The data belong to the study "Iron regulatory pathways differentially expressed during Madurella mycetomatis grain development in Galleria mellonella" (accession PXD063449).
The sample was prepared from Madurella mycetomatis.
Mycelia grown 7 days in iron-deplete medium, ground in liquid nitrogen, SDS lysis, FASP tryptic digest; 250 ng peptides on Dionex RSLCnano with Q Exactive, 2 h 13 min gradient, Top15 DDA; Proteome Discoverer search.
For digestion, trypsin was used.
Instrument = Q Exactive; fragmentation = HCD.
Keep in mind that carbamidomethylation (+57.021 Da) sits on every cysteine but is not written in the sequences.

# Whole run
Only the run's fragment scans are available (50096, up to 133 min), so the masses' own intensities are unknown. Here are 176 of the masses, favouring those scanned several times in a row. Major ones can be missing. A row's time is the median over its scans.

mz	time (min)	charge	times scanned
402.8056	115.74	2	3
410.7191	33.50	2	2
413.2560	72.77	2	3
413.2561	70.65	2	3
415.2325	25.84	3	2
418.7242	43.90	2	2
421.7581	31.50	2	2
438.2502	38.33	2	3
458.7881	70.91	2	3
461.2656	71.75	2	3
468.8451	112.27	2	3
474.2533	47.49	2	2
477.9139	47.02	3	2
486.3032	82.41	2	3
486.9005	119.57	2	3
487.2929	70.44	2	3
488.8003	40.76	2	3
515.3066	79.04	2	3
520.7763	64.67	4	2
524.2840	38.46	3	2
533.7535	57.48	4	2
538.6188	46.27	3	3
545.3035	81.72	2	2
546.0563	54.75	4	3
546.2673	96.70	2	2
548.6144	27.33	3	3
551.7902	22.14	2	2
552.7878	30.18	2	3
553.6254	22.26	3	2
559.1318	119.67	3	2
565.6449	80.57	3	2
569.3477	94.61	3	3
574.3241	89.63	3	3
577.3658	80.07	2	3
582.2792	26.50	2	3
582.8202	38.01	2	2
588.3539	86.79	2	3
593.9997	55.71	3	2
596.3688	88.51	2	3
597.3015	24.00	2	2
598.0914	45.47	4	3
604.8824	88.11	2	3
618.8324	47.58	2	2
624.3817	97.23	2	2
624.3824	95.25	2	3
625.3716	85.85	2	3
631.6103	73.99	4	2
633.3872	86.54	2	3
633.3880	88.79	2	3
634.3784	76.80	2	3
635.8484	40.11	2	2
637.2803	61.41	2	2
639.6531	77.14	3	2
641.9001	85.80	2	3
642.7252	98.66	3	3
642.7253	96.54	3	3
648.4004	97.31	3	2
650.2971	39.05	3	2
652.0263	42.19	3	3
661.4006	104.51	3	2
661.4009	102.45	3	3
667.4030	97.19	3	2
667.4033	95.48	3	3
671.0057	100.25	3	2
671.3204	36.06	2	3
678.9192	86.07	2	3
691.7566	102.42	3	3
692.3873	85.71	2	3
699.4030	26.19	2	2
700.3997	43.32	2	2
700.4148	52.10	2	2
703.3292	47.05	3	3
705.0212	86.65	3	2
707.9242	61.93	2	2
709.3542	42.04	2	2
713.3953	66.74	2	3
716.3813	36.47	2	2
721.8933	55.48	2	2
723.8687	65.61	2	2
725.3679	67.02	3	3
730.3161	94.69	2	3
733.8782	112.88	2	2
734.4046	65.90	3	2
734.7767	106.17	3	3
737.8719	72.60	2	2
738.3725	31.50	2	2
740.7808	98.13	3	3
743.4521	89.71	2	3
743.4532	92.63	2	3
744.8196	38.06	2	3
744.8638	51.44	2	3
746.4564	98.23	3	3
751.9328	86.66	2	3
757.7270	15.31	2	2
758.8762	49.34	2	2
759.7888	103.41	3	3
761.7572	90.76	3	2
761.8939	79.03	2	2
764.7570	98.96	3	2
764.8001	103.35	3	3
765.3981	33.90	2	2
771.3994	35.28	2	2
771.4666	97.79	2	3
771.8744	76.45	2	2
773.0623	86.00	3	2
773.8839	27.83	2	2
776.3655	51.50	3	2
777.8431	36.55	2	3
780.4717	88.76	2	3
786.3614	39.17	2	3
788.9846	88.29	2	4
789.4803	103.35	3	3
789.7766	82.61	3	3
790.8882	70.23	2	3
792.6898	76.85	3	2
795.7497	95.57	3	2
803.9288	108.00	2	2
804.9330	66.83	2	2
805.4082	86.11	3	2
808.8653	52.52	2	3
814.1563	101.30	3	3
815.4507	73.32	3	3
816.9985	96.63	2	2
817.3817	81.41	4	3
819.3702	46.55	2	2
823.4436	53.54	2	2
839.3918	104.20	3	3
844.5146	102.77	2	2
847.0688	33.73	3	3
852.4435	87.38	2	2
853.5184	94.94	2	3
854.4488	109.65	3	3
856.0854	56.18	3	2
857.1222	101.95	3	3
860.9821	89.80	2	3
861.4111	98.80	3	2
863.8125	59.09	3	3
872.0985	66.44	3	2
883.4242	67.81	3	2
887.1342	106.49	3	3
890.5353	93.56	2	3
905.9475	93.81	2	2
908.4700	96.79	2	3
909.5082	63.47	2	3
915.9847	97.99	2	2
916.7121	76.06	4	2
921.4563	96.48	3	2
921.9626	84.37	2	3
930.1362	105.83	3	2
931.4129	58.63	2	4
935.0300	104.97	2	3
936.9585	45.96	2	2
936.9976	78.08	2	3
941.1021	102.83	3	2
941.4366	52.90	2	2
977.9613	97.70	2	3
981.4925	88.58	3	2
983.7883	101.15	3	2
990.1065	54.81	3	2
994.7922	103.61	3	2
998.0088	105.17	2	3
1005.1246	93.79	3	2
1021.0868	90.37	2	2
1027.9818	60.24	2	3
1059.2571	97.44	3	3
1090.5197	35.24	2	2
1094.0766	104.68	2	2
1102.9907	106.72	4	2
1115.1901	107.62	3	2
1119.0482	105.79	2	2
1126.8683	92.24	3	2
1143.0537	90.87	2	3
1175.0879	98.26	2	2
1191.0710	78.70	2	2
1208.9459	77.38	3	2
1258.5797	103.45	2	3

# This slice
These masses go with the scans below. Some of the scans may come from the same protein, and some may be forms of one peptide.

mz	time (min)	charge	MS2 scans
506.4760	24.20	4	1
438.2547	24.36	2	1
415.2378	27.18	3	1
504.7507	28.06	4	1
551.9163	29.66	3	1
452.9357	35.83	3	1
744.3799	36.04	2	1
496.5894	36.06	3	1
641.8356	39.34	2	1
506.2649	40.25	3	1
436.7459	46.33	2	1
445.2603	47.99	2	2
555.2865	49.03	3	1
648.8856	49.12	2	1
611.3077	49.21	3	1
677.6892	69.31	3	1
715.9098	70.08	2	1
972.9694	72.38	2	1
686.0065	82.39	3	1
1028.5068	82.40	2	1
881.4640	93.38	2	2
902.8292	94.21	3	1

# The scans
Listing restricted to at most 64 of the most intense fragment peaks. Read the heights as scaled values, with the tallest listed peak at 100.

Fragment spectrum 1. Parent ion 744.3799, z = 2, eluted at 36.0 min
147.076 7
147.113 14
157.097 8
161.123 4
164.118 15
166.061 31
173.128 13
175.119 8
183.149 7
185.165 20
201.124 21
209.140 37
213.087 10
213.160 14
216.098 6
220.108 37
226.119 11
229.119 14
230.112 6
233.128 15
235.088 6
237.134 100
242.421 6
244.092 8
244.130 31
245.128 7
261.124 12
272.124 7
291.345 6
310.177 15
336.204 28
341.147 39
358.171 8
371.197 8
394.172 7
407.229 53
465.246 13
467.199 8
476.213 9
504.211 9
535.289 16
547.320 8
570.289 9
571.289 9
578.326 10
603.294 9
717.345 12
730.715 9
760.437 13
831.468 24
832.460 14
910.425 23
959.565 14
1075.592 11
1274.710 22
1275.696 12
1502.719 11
Plausible peptides:
1. VHVELPDQYPYK: very high, 99%
Source protein: Ubiquitin-conjugating enzyme E2 8 (MMYC01_207664, A0A175VQ47)
Annotated peaks: 147.11 -> y1, 310.18 -> y2, 407.23 -> y3, 570.29 -> y4, 910.43 -> y7, 237.13 -> b2, 336.20 -> b3, 465.25 -> b4, 578.33 -> b5, 209.14 -> a2, 341.15 -> internal PDQ, 504.21 -> internal PDQY

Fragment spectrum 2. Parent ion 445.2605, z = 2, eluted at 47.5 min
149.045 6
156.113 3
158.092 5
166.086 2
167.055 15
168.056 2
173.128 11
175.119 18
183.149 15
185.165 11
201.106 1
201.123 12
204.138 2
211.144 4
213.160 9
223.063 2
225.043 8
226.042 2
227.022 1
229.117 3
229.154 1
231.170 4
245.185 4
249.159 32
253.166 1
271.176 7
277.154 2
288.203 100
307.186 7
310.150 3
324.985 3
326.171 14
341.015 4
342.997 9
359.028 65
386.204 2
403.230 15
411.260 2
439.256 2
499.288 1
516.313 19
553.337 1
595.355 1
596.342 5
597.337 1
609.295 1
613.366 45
Plausible peptides:
1. YLPLDLR: very high, 99%
Source protein: 60S ribosomal protein L35 (MMYC01_200532, A0A175WHZ5)
Annotated peaks: 175.12 -> y1, 288.20 -> y2, 403.23 -> y3, 516.31 -> y4, 613.37 -> y5, 307.19 -> y5^2, 277.15 -> b2, 158.09 -> y1-17, 271.18 -> y2-17, 386.20 -> y3-17, 499.29 -> y4-17, 595.36 -> y5-18, 596.34 -> y5-17, 249.16 -> a2, 183.15 -> internal LP-28, 201.12 -> internal LD-28, 211.14 -> internal LP, 229.12 -> internal LD, 326.17 -> internal PLD, 439.26 -> internal LPLD

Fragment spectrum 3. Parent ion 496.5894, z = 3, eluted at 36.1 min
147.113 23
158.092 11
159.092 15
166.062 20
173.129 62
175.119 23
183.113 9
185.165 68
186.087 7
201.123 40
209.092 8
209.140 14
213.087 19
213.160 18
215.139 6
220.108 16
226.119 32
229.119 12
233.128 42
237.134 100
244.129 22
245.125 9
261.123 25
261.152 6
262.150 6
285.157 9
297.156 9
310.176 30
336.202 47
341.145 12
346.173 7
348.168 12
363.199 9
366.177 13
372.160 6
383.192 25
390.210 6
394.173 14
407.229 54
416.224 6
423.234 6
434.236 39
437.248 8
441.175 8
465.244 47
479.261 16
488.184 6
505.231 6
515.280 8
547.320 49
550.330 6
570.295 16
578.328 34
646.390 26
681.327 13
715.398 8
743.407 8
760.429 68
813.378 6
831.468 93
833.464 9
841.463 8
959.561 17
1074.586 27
The same neutral mass as scan 1, in a different charge state and at about the same time. The peaks in common include that scan's b2, b3, b4, b5, y1, y2, y3 and y4.
Plausible peptides:
1. VHVELPDQYPYK: very high, 99%
Source protein: Ubiquitin-conjugating enzyme E2 8 (MMYC01_207664, A0A175VQ47)
Annotated peaks: 147.11 -> y1, 310.18 -> y2, 407.23 -> y3, 570.30 -> y4, 813.38 -> y6, 237.13 -> b2, 336.20 -> b3, 465.24 -> b4, 233.13 -> b4^2, 578.33 -> b5, 681.33 -> y5-17, 209.14 -> a2, 437.25 -> a4, 550.33 -> a5, 341.15 -> internal PDQ, 348.17 -> internal HVE-18, 366.18 -> internal HVE, 479.26 -> internal HVEL
Likely co-fragmented peptide: VISLDKANVLATSR/3 at m/z 496.29, with 175.12 -> y1, 213.16 -> b2, 262.15 -> y2, 363.20 -> y3, 434.24 -> y4, 547.32 -> y5, 646.39 -> y6, 760.43 -> y7, 831.47 -> y8, 959.56 -> y9, 1074.59 -> y10

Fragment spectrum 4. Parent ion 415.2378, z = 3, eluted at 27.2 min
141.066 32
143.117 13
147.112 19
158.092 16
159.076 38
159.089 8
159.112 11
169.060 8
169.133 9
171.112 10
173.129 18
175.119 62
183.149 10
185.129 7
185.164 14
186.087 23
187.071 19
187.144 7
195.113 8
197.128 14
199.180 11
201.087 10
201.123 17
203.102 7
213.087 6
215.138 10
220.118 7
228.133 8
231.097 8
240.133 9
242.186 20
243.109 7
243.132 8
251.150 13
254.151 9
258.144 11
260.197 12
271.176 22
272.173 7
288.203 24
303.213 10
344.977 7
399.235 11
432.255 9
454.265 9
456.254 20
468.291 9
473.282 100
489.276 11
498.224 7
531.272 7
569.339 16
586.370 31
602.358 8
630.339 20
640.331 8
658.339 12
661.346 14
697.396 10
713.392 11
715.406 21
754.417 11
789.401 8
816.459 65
Plausible peptides:
1. GELKTELGQLR: very high, 99%
Source protein: 60S ribosomal protein L35 (MMYC01_200532, A0A175WHZ5)
Annotated peaks: 175.12 -> y1, 288.20 -> y2, 473.28 -> y4, 586.37 -> y5, 715.41 -> y6, 816.46 -> y7, 187.07 -> b2, 658.34 -> b6, 158.09 -> y1-17, 271.18 -> y2-17, 399.24 -> y3-17, 456.25 -> y4-17, 569.34 -> y5-17, 697.40 -> y6-18, 169.06 -> b2-18, 640.33 -> b6-18, 159.08 -> a2, 143.12 -> internal LG-28, 171.11 -> internal LG, 186.09 -> internal GQ, 203.10 -> internal TE-28, 213.09 -> internal TE-18, 215.14 -> internal EL-28, 231.10 -> internal TE, 242.19 -> internal LK, 243.13 -> internal EL

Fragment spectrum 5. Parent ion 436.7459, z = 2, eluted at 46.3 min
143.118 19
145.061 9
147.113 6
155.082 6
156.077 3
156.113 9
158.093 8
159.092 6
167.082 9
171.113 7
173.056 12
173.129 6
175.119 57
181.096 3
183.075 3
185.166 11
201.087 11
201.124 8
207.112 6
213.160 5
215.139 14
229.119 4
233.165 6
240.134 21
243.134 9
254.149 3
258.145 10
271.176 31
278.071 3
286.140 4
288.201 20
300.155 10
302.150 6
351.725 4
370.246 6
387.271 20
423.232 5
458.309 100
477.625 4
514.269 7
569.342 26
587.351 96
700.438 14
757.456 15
Plausible peptides:
1. DIADAIVR: high, 85%
Source protein: DNA-directed RNA polymerase subunit (MMYC01_207737, A0A175VVP4)
Annotated peaks: 175.12 -> y1, 387.27 -> y3, 458.31 -> y4, 757.46 -> y7, 229.12 -> b2, 300.16 -> b3, 158.09 -> y1-17, 370.25 -> y3-17, 201.12 -> a2

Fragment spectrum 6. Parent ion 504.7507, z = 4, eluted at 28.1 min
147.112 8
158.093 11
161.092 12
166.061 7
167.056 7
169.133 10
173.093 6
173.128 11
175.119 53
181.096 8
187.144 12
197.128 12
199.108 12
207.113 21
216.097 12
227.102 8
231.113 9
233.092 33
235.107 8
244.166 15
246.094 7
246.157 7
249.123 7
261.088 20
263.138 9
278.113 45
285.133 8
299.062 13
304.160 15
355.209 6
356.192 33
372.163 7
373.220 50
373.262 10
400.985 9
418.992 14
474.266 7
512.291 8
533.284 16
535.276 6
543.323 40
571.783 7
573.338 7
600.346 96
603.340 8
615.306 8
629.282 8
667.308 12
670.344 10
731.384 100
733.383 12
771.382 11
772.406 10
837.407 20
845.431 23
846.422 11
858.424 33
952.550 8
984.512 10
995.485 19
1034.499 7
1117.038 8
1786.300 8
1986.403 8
Plausible peptides:
1. TSQLNTIDFHSTHCVVR via the M+1 peak: very high, 99%
Source protein: Pyruvate decarboxylase (MMYC01_204963, A0A175W4F2)
Annotated peaks: 175.12 -> y1, 373.26 -> y3, 533.28 -> y4, 670.34 -> y5, 771.38 -> y6, 858.42 -> y7, 995.49 -> y8, 571.78 -> y9^2, 629.28 -> y10^2, 158.09 -> y1-17, 161.09 -> a2

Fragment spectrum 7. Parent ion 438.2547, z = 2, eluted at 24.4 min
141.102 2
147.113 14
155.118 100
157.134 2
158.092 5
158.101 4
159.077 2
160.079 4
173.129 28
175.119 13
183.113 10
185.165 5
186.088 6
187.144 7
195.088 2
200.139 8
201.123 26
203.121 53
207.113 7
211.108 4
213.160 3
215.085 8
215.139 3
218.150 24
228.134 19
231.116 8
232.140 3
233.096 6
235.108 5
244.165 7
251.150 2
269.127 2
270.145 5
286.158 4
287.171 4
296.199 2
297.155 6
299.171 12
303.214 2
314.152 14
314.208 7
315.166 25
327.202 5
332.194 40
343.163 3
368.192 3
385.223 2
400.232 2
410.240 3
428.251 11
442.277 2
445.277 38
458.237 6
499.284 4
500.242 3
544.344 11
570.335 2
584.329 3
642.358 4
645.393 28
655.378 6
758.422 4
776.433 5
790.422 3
Plausible peptides:
1. VMTVINAK: very high, 99%
Source protein: 60S ribosomal protein L35 (MMYC01_200532, A0A175WHZ5)
Annotated peaks: 147.11 -> y1, 218.15 -> y2, 332.19 -> y3, 445.28 -> y4, 544.34 -> y5, 645.39 -> y6, 776.43 -> y7, 231.12 -> b2, 200.14 -> y2-18, 201.12 -> y2-17, 315.17 -> y3-17, 428.25 -> y4-17, 758.42 -> y7-18, 314.15 -> b3-18, 203.12 -> a2, 158.09 -> internal NA-28, 185.17 -> internal VI-28, 186.09 -> internal NA, 213.16 -> internal VI, 215.09 -> internal MT-18, 228.13 -> internal IN, 233.10 -> internal MT, 296.20 -> internal TVI-18, 299.17 -> internal INA, 314.21 -> internal TVI, 327.20 -> internal VIN

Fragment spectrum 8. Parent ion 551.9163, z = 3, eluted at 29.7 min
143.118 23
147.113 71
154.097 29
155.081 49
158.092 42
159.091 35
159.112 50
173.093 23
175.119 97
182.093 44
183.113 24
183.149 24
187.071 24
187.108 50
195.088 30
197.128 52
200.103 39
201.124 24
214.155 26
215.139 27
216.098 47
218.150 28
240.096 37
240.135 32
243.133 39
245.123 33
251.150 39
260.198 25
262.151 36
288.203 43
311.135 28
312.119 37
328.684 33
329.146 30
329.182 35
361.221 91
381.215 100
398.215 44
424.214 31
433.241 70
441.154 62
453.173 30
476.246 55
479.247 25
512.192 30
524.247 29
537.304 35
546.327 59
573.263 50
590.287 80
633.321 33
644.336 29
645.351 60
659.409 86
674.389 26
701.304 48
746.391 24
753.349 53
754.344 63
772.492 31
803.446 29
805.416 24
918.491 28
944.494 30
Plausible peptides:
1. FIHGMDAEYNDVSR: very high, 99%
Source protein: Pyruvate decarboxylase (MMYC01_204963, A0A175W4F2)
Annotated peaks: 175.12 -> y1, 262.15 -> y2, 361.22 -> y3, 476.25 -> y4, 590.29 -> y5, 753.35 -> y6, 398.22 -> b3, 701.30 -> b6, 158.09 -> y1-17, 245.12 -> y2-17, 573.26 -> y5-17, 329.15 -> internal NDV, 441.15 -> internal HGMD

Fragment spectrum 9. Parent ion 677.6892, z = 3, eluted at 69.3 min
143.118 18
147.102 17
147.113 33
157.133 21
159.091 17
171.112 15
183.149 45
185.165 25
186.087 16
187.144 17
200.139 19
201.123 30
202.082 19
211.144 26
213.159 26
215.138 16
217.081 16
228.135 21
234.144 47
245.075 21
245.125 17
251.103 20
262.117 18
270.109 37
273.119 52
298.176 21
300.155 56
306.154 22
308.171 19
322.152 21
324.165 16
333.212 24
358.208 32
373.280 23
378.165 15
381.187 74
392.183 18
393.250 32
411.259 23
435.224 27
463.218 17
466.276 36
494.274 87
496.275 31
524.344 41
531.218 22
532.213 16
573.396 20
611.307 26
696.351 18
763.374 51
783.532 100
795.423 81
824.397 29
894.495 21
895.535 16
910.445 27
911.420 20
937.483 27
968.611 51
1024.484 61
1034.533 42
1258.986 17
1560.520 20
Plausible peptides:
1. SVHGLPGDFNLVALDYVSK: very high, 99%
Source protein: Pyruvate decarboxylase (MMYC01_204963, A0A175W4F2)
Annotated peaks: 147.11 -> y1, 234.14 -> y2, 333.21 -> y3, 496.28 -> y4, 611.31 -> y5, 306.15 -> y5^2, 795.42 -> y7, 894.50 -> y8, 324.17 -> b3, 381.19 -> b4, 494.27 -> b5, 763.37 -> b8, 910.45 -> b9, 1024.48 -> b10, 466.28 -> a5, 270.11 -> internal PGD, 300.16 -> internal ALD, 308.17 -> internal HGL, 378.17 -> internal DYV, 392.18 -> internal LDY, 463.22 -> internal ALDY, 531.22 -> internal PGDFN

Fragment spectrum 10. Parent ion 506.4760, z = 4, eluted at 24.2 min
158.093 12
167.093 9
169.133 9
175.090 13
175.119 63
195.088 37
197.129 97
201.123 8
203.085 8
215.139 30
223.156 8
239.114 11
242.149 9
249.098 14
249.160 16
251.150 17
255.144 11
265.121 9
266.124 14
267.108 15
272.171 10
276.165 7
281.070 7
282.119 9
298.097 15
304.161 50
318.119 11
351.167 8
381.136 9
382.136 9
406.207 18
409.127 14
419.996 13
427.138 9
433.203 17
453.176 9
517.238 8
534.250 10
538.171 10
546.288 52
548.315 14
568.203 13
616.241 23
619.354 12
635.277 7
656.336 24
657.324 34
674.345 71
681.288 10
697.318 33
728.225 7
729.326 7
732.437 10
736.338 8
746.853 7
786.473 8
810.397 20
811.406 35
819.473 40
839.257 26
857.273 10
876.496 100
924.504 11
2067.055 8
Plausible peptides:
1. EIECHEGEDLHQLEER: high, 90%
Source protein: Phosphoribosylglycinamide formyltransferase (MMYC01_210684, A0A175VPM7)
Annotated peaks: 175.12 -> y1, 304.16 -> y2, 433.20 -> y3, 546.29 -> y4, 674.35 -> y5, 811.41 -> y6, 406.21 -> y6^2, 158.09 -> y1-17, 656.34 -> y5-18, 657.32 -> y5-17, 215.14 -> a2, 409.13 -> internal ECH-18, 427.14 -> internal ECH, 453.18 -> internal HEGE
Likely co-fragmented peptide: HGSLAYLPR/2 at m/z 507.28, with 195.09 -> b2, 272.17 -> y2, 282.12 -> b3, 548.32 -> y4, 619.35 -> y5, 732.44 -> y6, 819.47 -> y7, 876.50 -> y8

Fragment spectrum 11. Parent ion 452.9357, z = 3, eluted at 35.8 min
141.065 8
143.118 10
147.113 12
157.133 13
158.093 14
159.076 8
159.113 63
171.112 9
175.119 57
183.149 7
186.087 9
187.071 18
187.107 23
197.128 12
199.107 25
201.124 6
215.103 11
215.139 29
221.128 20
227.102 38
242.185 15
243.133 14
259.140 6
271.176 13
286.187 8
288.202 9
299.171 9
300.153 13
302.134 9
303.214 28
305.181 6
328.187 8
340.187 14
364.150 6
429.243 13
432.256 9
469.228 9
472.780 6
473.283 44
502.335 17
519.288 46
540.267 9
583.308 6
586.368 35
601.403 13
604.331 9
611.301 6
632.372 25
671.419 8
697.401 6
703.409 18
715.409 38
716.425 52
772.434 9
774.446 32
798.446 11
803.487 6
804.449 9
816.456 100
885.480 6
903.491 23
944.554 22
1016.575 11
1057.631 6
Compared with scan 4, this peptide measures about 113.09 Da heavier. Recurring here: scan 4's y1, y2, y4, y5, y6 and y7.
Plausible peptides:
1. LGELKTELGQLR: high, 90%
Source protein: 60S ribosomal protein L35 (MMYC01_200532, A0A175WHZ5)
Annotated peaks: 175.12 -> y1, 288.20 -> y2, 473.28 -> y4, 586.37 -> y5, 715.41 -> y6, 816.46 -> y7, 944.55 -> y8, 472.78 -> y8^2, 1057.63 -> y9, 171.11 -> b2, 300.15 -> b3, 158.09 -> y1-17, 697.40 -> y6-18, 798.45 -> y7-18, 143.12 -> a2, 299.17 -> internal LGQ

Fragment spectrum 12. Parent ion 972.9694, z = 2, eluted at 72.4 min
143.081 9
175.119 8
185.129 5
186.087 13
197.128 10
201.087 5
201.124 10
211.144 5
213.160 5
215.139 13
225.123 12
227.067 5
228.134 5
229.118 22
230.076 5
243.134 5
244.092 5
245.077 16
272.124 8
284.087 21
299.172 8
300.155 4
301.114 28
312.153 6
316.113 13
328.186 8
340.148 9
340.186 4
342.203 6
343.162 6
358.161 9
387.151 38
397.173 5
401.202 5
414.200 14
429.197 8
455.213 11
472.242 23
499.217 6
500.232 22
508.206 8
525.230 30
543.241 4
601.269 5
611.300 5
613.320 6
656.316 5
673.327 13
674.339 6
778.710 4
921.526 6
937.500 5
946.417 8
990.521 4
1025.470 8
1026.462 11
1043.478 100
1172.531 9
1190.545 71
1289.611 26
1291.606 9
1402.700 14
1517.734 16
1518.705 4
Plausible peptides:
1. ELGQDLVFPGSETFYSR: very high, 99%
Source protein: Iridoid synthase (MMYC01_204522, A0A175W4S3)
Annotated peaks: 175.12 -> y1, 673.33 -> y5, 946.42 -> y8, 1043.48 -> y9, 1190.55 -> y10, 1289.61 -> y11, 1402.70 -> y12, 1517.73 -> y13, 243.13 -> b2, 300.16 -> b3, 543.24 -> b5, 656.32 -> b6, 1025.47 -> y9-18, 1026.46 -> y9-17, 1172.53 -> y10-18, 225.12 -> b2-18, 525.23 -> b5-18, 215.14 -> a2, 186.09 -> internal GQ, 201.12 -> internal DL-28, 213.16 -> internal LV, 229.12 -> internal DL, 244.09 -> internal QD, 299.17 -> internal LGQ, 301.11 -> internal GQD, 328.19 -> internal DLV, 414.20 -> internal LGQD, 499.22 -> internal TFYS

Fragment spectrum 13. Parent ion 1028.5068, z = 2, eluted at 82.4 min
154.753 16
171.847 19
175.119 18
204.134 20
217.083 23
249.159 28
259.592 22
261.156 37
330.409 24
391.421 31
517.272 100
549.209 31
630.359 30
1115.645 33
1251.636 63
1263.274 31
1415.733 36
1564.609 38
Plausible peptides:
1. LADENVYMVDYLLGQAGGK: high, 90%
Source protein: Periodic tryptophan protein 2 (MMYC01_207860, A0A175VRN6)
Annotated peaks: 204.13 -> y2, 261.16 -> y3, 517.27 -> y6, 630.36 -> y7, 1251.64 -> y12

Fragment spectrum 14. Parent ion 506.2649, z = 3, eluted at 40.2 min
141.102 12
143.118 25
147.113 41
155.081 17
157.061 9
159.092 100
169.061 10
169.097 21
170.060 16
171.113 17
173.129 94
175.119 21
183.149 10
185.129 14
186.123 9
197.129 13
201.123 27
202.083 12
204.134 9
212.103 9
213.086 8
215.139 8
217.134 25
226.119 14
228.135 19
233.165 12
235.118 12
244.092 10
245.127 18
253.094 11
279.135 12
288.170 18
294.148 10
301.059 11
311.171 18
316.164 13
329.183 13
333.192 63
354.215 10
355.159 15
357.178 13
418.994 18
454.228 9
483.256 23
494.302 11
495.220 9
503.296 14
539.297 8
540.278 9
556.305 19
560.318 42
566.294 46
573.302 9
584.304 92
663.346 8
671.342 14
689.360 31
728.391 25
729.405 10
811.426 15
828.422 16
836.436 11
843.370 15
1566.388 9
Plausible peptides:
1. KGPAETPFEGGIWK: very high, 99%
Source protein: Ubiquitin-conjugating enzyme E2 8 (MMYC01_207664, A0A175VQ47)
Annotated peaks: 147.11 -> y1, 333.19 -> y2, 503.30 -> y4, 560.32 -> y5, 689.36 -> y6, 836.44 -> y7, 186.12 -> b2, 354.22 -> b4, 483.26 -> b5, 584.30 -> b6, 828.42 -> b8, 316.16 -> y2-17, 169.10 -> b2-17, 566.29 -> b6-18, 663.35 -> b7-18, 556.31 -> a6, 143.12 -> internal GI-28, 155.08 -> internal GP, 171.11 -> internal GI, 217.13 -> internal PF-28, 226.12 -> internal GPA, 228.14 -> internal GGI, 244.09 -> internal EGG, 245.13 -> internal PF, 355.16 -> internal GPAE, 357.18 -> internal EGGI, 159.09 -> imm. W

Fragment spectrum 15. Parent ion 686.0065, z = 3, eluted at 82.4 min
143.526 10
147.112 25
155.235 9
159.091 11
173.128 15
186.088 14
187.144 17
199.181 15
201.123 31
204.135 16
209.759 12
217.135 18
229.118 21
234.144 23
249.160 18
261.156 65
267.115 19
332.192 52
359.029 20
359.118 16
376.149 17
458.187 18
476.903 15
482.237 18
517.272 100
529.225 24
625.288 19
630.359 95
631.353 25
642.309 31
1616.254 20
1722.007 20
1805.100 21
The same neutral mass as scan 13, in a different charge state and at about the same time. The peaks in common include scan 13's y2, y3, y6 and y7.
Plausible peptides:
1. LADENVYMVDYLLGQAGGK: high, 90%
Source protein: Periodic tryptophan protein 2 (MMYC01_207860, A0A175VRN6)
Annotated peaks: 147.11 -> y1, 204.14 -> y2, 261.16 -> y3, 332.19 -> y4, 517.27 -> y6, 630.36 -> y7, 642.31 -> b6, 625.29 -> b6-17, 186.09 -> internal GQ, 359.12 -> internal DEN, 458.19 -> internal DENV

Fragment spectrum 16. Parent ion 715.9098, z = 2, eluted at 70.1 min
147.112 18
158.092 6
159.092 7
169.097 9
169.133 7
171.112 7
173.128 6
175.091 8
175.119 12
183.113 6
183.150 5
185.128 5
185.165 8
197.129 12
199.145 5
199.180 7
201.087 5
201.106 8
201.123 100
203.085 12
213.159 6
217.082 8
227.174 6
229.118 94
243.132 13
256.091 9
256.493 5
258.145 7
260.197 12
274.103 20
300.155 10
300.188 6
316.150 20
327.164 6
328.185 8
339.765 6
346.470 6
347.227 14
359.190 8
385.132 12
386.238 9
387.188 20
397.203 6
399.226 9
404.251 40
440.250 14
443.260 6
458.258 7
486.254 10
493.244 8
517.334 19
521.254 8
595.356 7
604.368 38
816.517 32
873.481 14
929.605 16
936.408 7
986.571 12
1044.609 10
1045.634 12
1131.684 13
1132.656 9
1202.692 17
Plausible peptides:
1. VEASDLVLSIGSLK: very high, 99%
Source protein: Pyruvate decarboxylase (MMYC01_204963, A0A175W4F2)
Annotated peaks: 147.11 -> y1, 260.20 -> y2, 347.23 -> y3, 404.25 -> y4, 517.33 -> y5, 604.37 -> y6, 816.52 -> y8, 929.61 -> y9, 1202.69 -> y12, 229.12 -> b2, 300.16 -> b3, 387.19 -> b4, 386.24 -> y4-18, 201.12 -> a2, 359.19 -> a4, 171.11 -> internal IG, 185.17 -> internal LV-28, 201.09 -> internal EA, 213.16 -> internal LV, 256.09 -> internal ASD-18, 258.15 -> internal SIG, 274.10 -> internal ASD, 316.15 -> internal SDL, 328.19 -> internal DLV

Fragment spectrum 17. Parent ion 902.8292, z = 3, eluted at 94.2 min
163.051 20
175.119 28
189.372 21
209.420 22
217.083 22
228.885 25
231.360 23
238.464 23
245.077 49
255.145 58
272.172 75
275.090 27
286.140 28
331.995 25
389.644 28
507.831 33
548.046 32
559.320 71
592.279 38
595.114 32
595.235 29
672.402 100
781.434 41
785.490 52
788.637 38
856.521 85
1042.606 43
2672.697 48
Plausible peptides:
1. IGLTPQGNLLLSVDEDGQAILTSVPR: high, 90%
Source protein: Periodic tryptophan protein 2 (MMYC01_207860, A0A175VRN6)
Annotated peaks: 175.12 -> y1, 272.17 -> y2, 559.32 -> y5, 672.40 -> y6, 785.49 -> y7, 856.52 -> y8, 255.15 -> y2-17, 217.08 -> internal DE-28, 245.08 -> internal DE

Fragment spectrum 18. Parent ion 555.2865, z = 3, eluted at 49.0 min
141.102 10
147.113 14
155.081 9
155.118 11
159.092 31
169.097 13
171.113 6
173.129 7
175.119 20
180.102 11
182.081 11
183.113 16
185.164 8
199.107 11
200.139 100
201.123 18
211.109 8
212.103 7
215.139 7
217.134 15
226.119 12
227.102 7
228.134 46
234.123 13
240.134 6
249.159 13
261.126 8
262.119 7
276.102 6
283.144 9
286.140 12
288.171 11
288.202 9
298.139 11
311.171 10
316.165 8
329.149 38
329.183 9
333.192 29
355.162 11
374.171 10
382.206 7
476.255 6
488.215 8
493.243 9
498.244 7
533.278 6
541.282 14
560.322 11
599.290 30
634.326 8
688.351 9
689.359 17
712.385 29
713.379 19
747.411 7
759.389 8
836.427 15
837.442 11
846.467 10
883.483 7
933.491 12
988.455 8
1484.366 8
Relative to scan 14, this peptide measures about 147.06 Da heavier. Shared peaks include scan 14's y1, y5, y6 and y7. Moved by the same mass: that scan's b2 to 333.19 (b3 here).
Plausible peptides:
1. FKGPAETPFEGGIWK: high, 90%
Source protein: Ubiquitin-conjugating enzyme E2 8 (MMYC01_207664, A0A175VQ47)
Annotated peaks: 147.11 -> y1, 560.32 -> y5, 689.36 -> y6, 836.43 -> y7, 933.49 -> y8, 333.19 -> b3, 316.17 -> b3-17, 159.09 -> imm. W

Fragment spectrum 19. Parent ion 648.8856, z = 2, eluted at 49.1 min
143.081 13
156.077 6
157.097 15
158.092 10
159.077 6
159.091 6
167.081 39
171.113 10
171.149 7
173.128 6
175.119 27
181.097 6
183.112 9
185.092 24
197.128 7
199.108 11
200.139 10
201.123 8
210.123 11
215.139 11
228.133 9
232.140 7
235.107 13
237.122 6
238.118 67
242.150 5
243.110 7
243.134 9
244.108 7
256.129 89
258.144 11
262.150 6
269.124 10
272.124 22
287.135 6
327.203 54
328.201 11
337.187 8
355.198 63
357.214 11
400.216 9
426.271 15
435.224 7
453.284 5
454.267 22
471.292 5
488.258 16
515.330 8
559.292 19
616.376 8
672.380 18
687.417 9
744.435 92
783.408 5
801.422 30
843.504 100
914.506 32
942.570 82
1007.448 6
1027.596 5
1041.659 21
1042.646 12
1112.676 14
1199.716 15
Plausible peptides:
1. PSAVVVGATGILGR: very high, 99%
Source protein: Iridoid synthase (MMYC01_204522, A0A175W4S3)
Annotated peaks: 175.12 -> y1, 232.14 -> y2, 515.33 -> y5, 616.38 -> y6, 687.42 -> y7, 744.44 -> y8, 843.50 -> y9, 942.57 -> y10, 1112.68 -> y12, 1199.72 -> y13, 185.09 -> b2, 256.13 -> b3, 355.20 -> b4, 454.27 -> b5, 158.09 -> y1-17, 328.20 -> y3-17, 167.08 -> b2-18, 238.12 -> b3-18, 337.19 -> b4-18, 157.10 -> a2, 228.13 -> a3, 327.20 -> a4, 426.27 -> a5, 159.08 -> internal SA, 171.11 -> internal AV, 258.14 -> internal SAV, 287.14 -> internal GATG, 357.21 -> internal SAVV

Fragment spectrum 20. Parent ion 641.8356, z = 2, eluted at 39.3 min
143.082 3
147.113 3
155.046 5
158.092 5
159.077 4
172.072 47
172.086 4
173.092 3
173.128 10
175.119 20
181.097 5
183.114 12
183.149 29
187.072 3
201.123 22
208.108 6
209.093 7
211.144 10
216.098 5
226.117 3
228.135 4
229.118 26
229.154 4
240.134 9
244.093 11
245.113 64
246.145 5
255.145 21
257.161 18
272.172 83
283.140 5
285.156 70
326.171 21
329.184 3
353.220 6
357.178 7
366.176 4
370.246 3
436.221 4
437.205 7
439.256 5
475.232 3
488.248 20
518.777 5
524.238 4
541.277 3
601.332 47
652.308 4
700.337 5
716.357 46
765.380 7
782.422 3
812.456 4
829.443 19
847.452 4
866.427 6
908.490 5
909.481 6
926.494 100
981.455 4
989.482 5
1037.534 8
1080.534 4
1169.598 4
Plausible peptides:
1. LDQPIDLSEPR: very high, 99%
Source protein: Pyruvate decarboxylase (MMYC01_204963, A0A175W4F2)
Annotated peaks: 175.12 -> y1, 272.17 -> y2, 488.25 -> y4, 601.33 -> y5, 716.36 -> y6, 829.44 -> y7, 926.49 -> y8, 229.12 -> b2, 357.18 -> b3, 158.09 -> y1-17, 255.15 -> y2-17, 908.49 -> y8-18, 1037.53 -> y9-17, 518.78 -> y9-18^2, 436.22 -> b4-18, 437.21 -> b4-17, 201.12 -> a2, 329.18 -> a3, 183.15 -> internal PI-28, 211.14 -> internal PI, 216.10 -> internal DQ-28, 226.12 -> internal QP, 244.09 -> internal DQ, 326.17 -> internal PID, 439.26 -> internal PIDL

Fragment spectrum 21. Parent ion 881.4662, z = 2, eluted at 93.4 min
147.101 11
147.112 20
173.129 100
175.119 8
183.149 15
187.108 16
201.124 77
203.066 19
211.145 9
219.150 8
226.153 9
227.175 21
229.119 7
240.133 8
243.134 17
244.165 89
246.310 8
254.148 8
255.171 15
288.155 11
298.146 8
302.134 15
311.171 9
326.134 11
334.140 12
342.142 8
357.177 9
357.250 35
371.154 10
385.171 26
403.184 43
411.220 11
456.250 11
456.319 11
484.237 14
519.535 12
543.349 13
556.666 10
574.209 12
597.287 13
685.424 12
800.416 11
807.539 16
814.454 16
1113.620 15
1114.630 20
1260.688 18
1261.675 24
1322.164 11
Plausible peptides:
1. SLSDVFGELEAASVLPK: very high, 99%
Source protein: Iridoid synthase (MMYC01_204522, A0A175W4S3)
Annotated peaks: 147.11 -> y1, 244.17 -> y2, 357.25 -> y3, 456.32 -> y4, 543.35 -> y5, 685.42 -> y7, 1113.62 -> y11, 1260.69 -> y12, 201.12 -> b2, 288.16 -> b3, 403.18 -> b4, 226.15 -> y2-18, 385.17 -> b4-18, 484.24 -> b5-18, 173.13 -> a2, 183.15 -> internal LP-28, 187.11 -> internal SV, 203.07 -> internal SD, 211.15 -> internal LP, 243.13 -> internal EL, 302.13 -> internal SDV, 334.14 -> internal FGE, 1114.63 -> y11 13C

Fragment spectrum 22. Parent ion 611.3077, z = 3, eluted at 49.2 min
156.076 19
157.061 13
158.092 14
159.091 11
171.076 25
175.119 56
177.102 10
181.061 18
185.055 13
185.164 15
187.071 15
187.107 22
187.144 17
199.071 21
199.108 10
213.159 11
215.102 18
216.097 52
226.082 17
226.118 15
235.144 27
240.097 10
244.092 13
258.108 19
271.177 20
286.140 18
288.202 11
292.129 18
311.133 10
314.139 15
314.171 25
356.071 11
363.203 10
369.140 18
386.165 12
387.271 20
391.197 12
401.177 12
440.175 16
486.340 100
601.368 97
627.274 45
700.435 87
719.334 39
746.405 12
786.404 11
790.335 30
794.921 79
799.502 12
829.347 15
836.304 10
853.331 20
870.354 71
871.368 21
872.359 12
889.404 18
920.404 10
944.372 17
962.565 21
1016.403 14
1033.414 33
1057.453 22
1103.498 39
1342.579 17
Plausible peptides:
1. NEPEREDYVVDVVLR: high, 90%
Source protein: Pyruvate decarboxylase (MMYC01_204963, A0A175W4F2)
Annotated peaks: 175.12 -> y1, 288.20 -> y2, 387.27 -> y3, 486.34 -> y4, 601.37 -> y5, 700.44 -> y6, 799.50 -> y7, 962.57 -> y8, 794.92 -> y13^2, 244.09 -> b2, 870.35 -> b7, 1033.41 -> b8, 158.09 -> y1-17, 271.18 -> y2-17, 786.40 -> y13-17^2, 226.08 -> b2-18, 853.33 -> b7-17, 1016.40 -> b8-17, 216.10 -> a2, 185.16 -> internal VL-28, 187.11 -> internal VD-28, 213.16 -> internal VL, 215.10 -> internal VD, 314.17 -> internal VVD, 401.18 -> internal RED, 627.27 -> internal PERED, 790.34 -> internal PEREDY

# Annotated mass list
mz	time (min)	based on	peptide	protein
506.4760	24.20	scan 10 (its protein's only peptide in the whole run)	EIECHEGEDLHQLEER	Phosphoribosylglycinamide formyltransferase (A0A175VPM7) (rests on one peptide)
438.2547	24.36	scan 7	VMTVINAK	60S ribosomal protein L35 (A0A175WHZ5)
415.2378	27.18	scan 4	GELKTELGQLR	60S ribosomal protein L35 (A0A175WHZ5)
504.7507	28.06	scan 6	TSQLNTIDFHSTHCVVR via the M+1 peak	Pyruvate decarboxylase (A0A175W4F2)
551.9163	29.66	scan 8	FIHGMDAEYNDVSR	Pyruvate decarboxylase (A0A175W4F2)
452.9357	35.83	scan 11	LGELKTELGQLR	60S ribosomal protein L35 (A0A175WHZ5)
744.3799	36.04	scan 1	VHVELPDQYPYK	Ubiquitin-conjugating enzyme E2 8 (A0A175VQ47)
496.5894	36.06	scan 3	VHVELPDQYPYK	Ubiquitin-conjugating enzyme E2 8 (A0A175VQ47)
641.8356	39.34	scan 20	LDQPIDLSEPR	Pyruvate decarboxylase (A0A175W4F2)
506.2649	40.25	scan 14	KGPAETPFEGGIWK	Ubiquitin-conjugating enzyme E2 8 (A0A175VQ47)
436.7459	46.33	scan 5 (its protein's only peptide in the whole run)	DIADAIVR	DNA-directed RNA polymerase subunit (A0A175VVP4) (rests on one peptide)
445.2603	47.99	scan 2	YLPLDLR	60S ribosomal protein L35 (A0A175WHZ5)
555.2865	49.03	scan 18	FKGPAETPFEGGIWK	Ubiquitin-conjugating enzyme E2 8 (A0A175VQ47)
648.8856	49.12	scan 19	PSAVVVGATGILGR	Iridoid synthase (A0A175W4S3)
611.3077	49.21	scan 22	NEPEREDYVVDVVLR	Pyruvate decarboxylase (A0A175W4F2)
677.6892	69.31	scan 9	SVHGLPGDFNLVALDYVSK	Pyruvate decarboxylase (A0A175W4F2)
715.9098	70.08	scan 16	VEASDLVLSIGSLK	Pyruvate decarboxylase (A0A175W4F2)
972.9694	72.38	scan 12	ELGQDLVFPGSETFYSR	Iridoid synthase (A0A175W4S3)
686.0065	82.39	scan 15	LADENVYMVDYLLGQAGGK	Periodic tryptophan protein 2 (A0A175VRN6)
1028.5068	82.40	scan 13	LADENVYMVDYLLGQAGGK	Periodic tryptophan protein 2 (A0A175VRN6)
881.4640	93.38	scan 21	SLSDVFGELEAASVLPK	Iridoid synthase (A0A175W4S3)
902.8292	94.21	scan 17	IGLTPQGNLLLSVDEDGQAILTSVPR	Periodic tryptophan protein 2 (A0A175VRN6)

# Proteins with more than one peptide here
- Scans 1, 3, 14 and 18: 3 peptides of Ubiquitin-conjugating enzyme E2 8 (MMYC01_207664, A0A175VQ47). These scans cover residues 77-103 of its 229 residues.
- Scans 2, 4, 7 and 11: 4 peptides of 60S ribosomal protein L35 (MMYC01_200532, A0A175WHZ5). These scans cover residues 25-36, 60-67 and 81-87 of its 126 residues.
- Scans 6, 8, 9, 16, 20 and 22: 6 peptides of Pyruvate decarboxylase (MMYC01_204963, A0A175W4F2). These scans cover residues 40-58, 199-224, 294-307, 319-335 and 497-510 of its 584 residues.
- Scans 12, 19 and 21: 3 peptides of Iridoid synthase (MMYC01_204522, A0A175W4S3). These scans cover residues 2-15, 201-217 and 383-399 of its 401 residues.
- Scans 13, 15 and 17: 2 peptides of Periodic tryptophan protein 2 (MMYC01_207860, A0A175VRN6). These scans cover residues 61-86 and 814-832 of its 883 residues.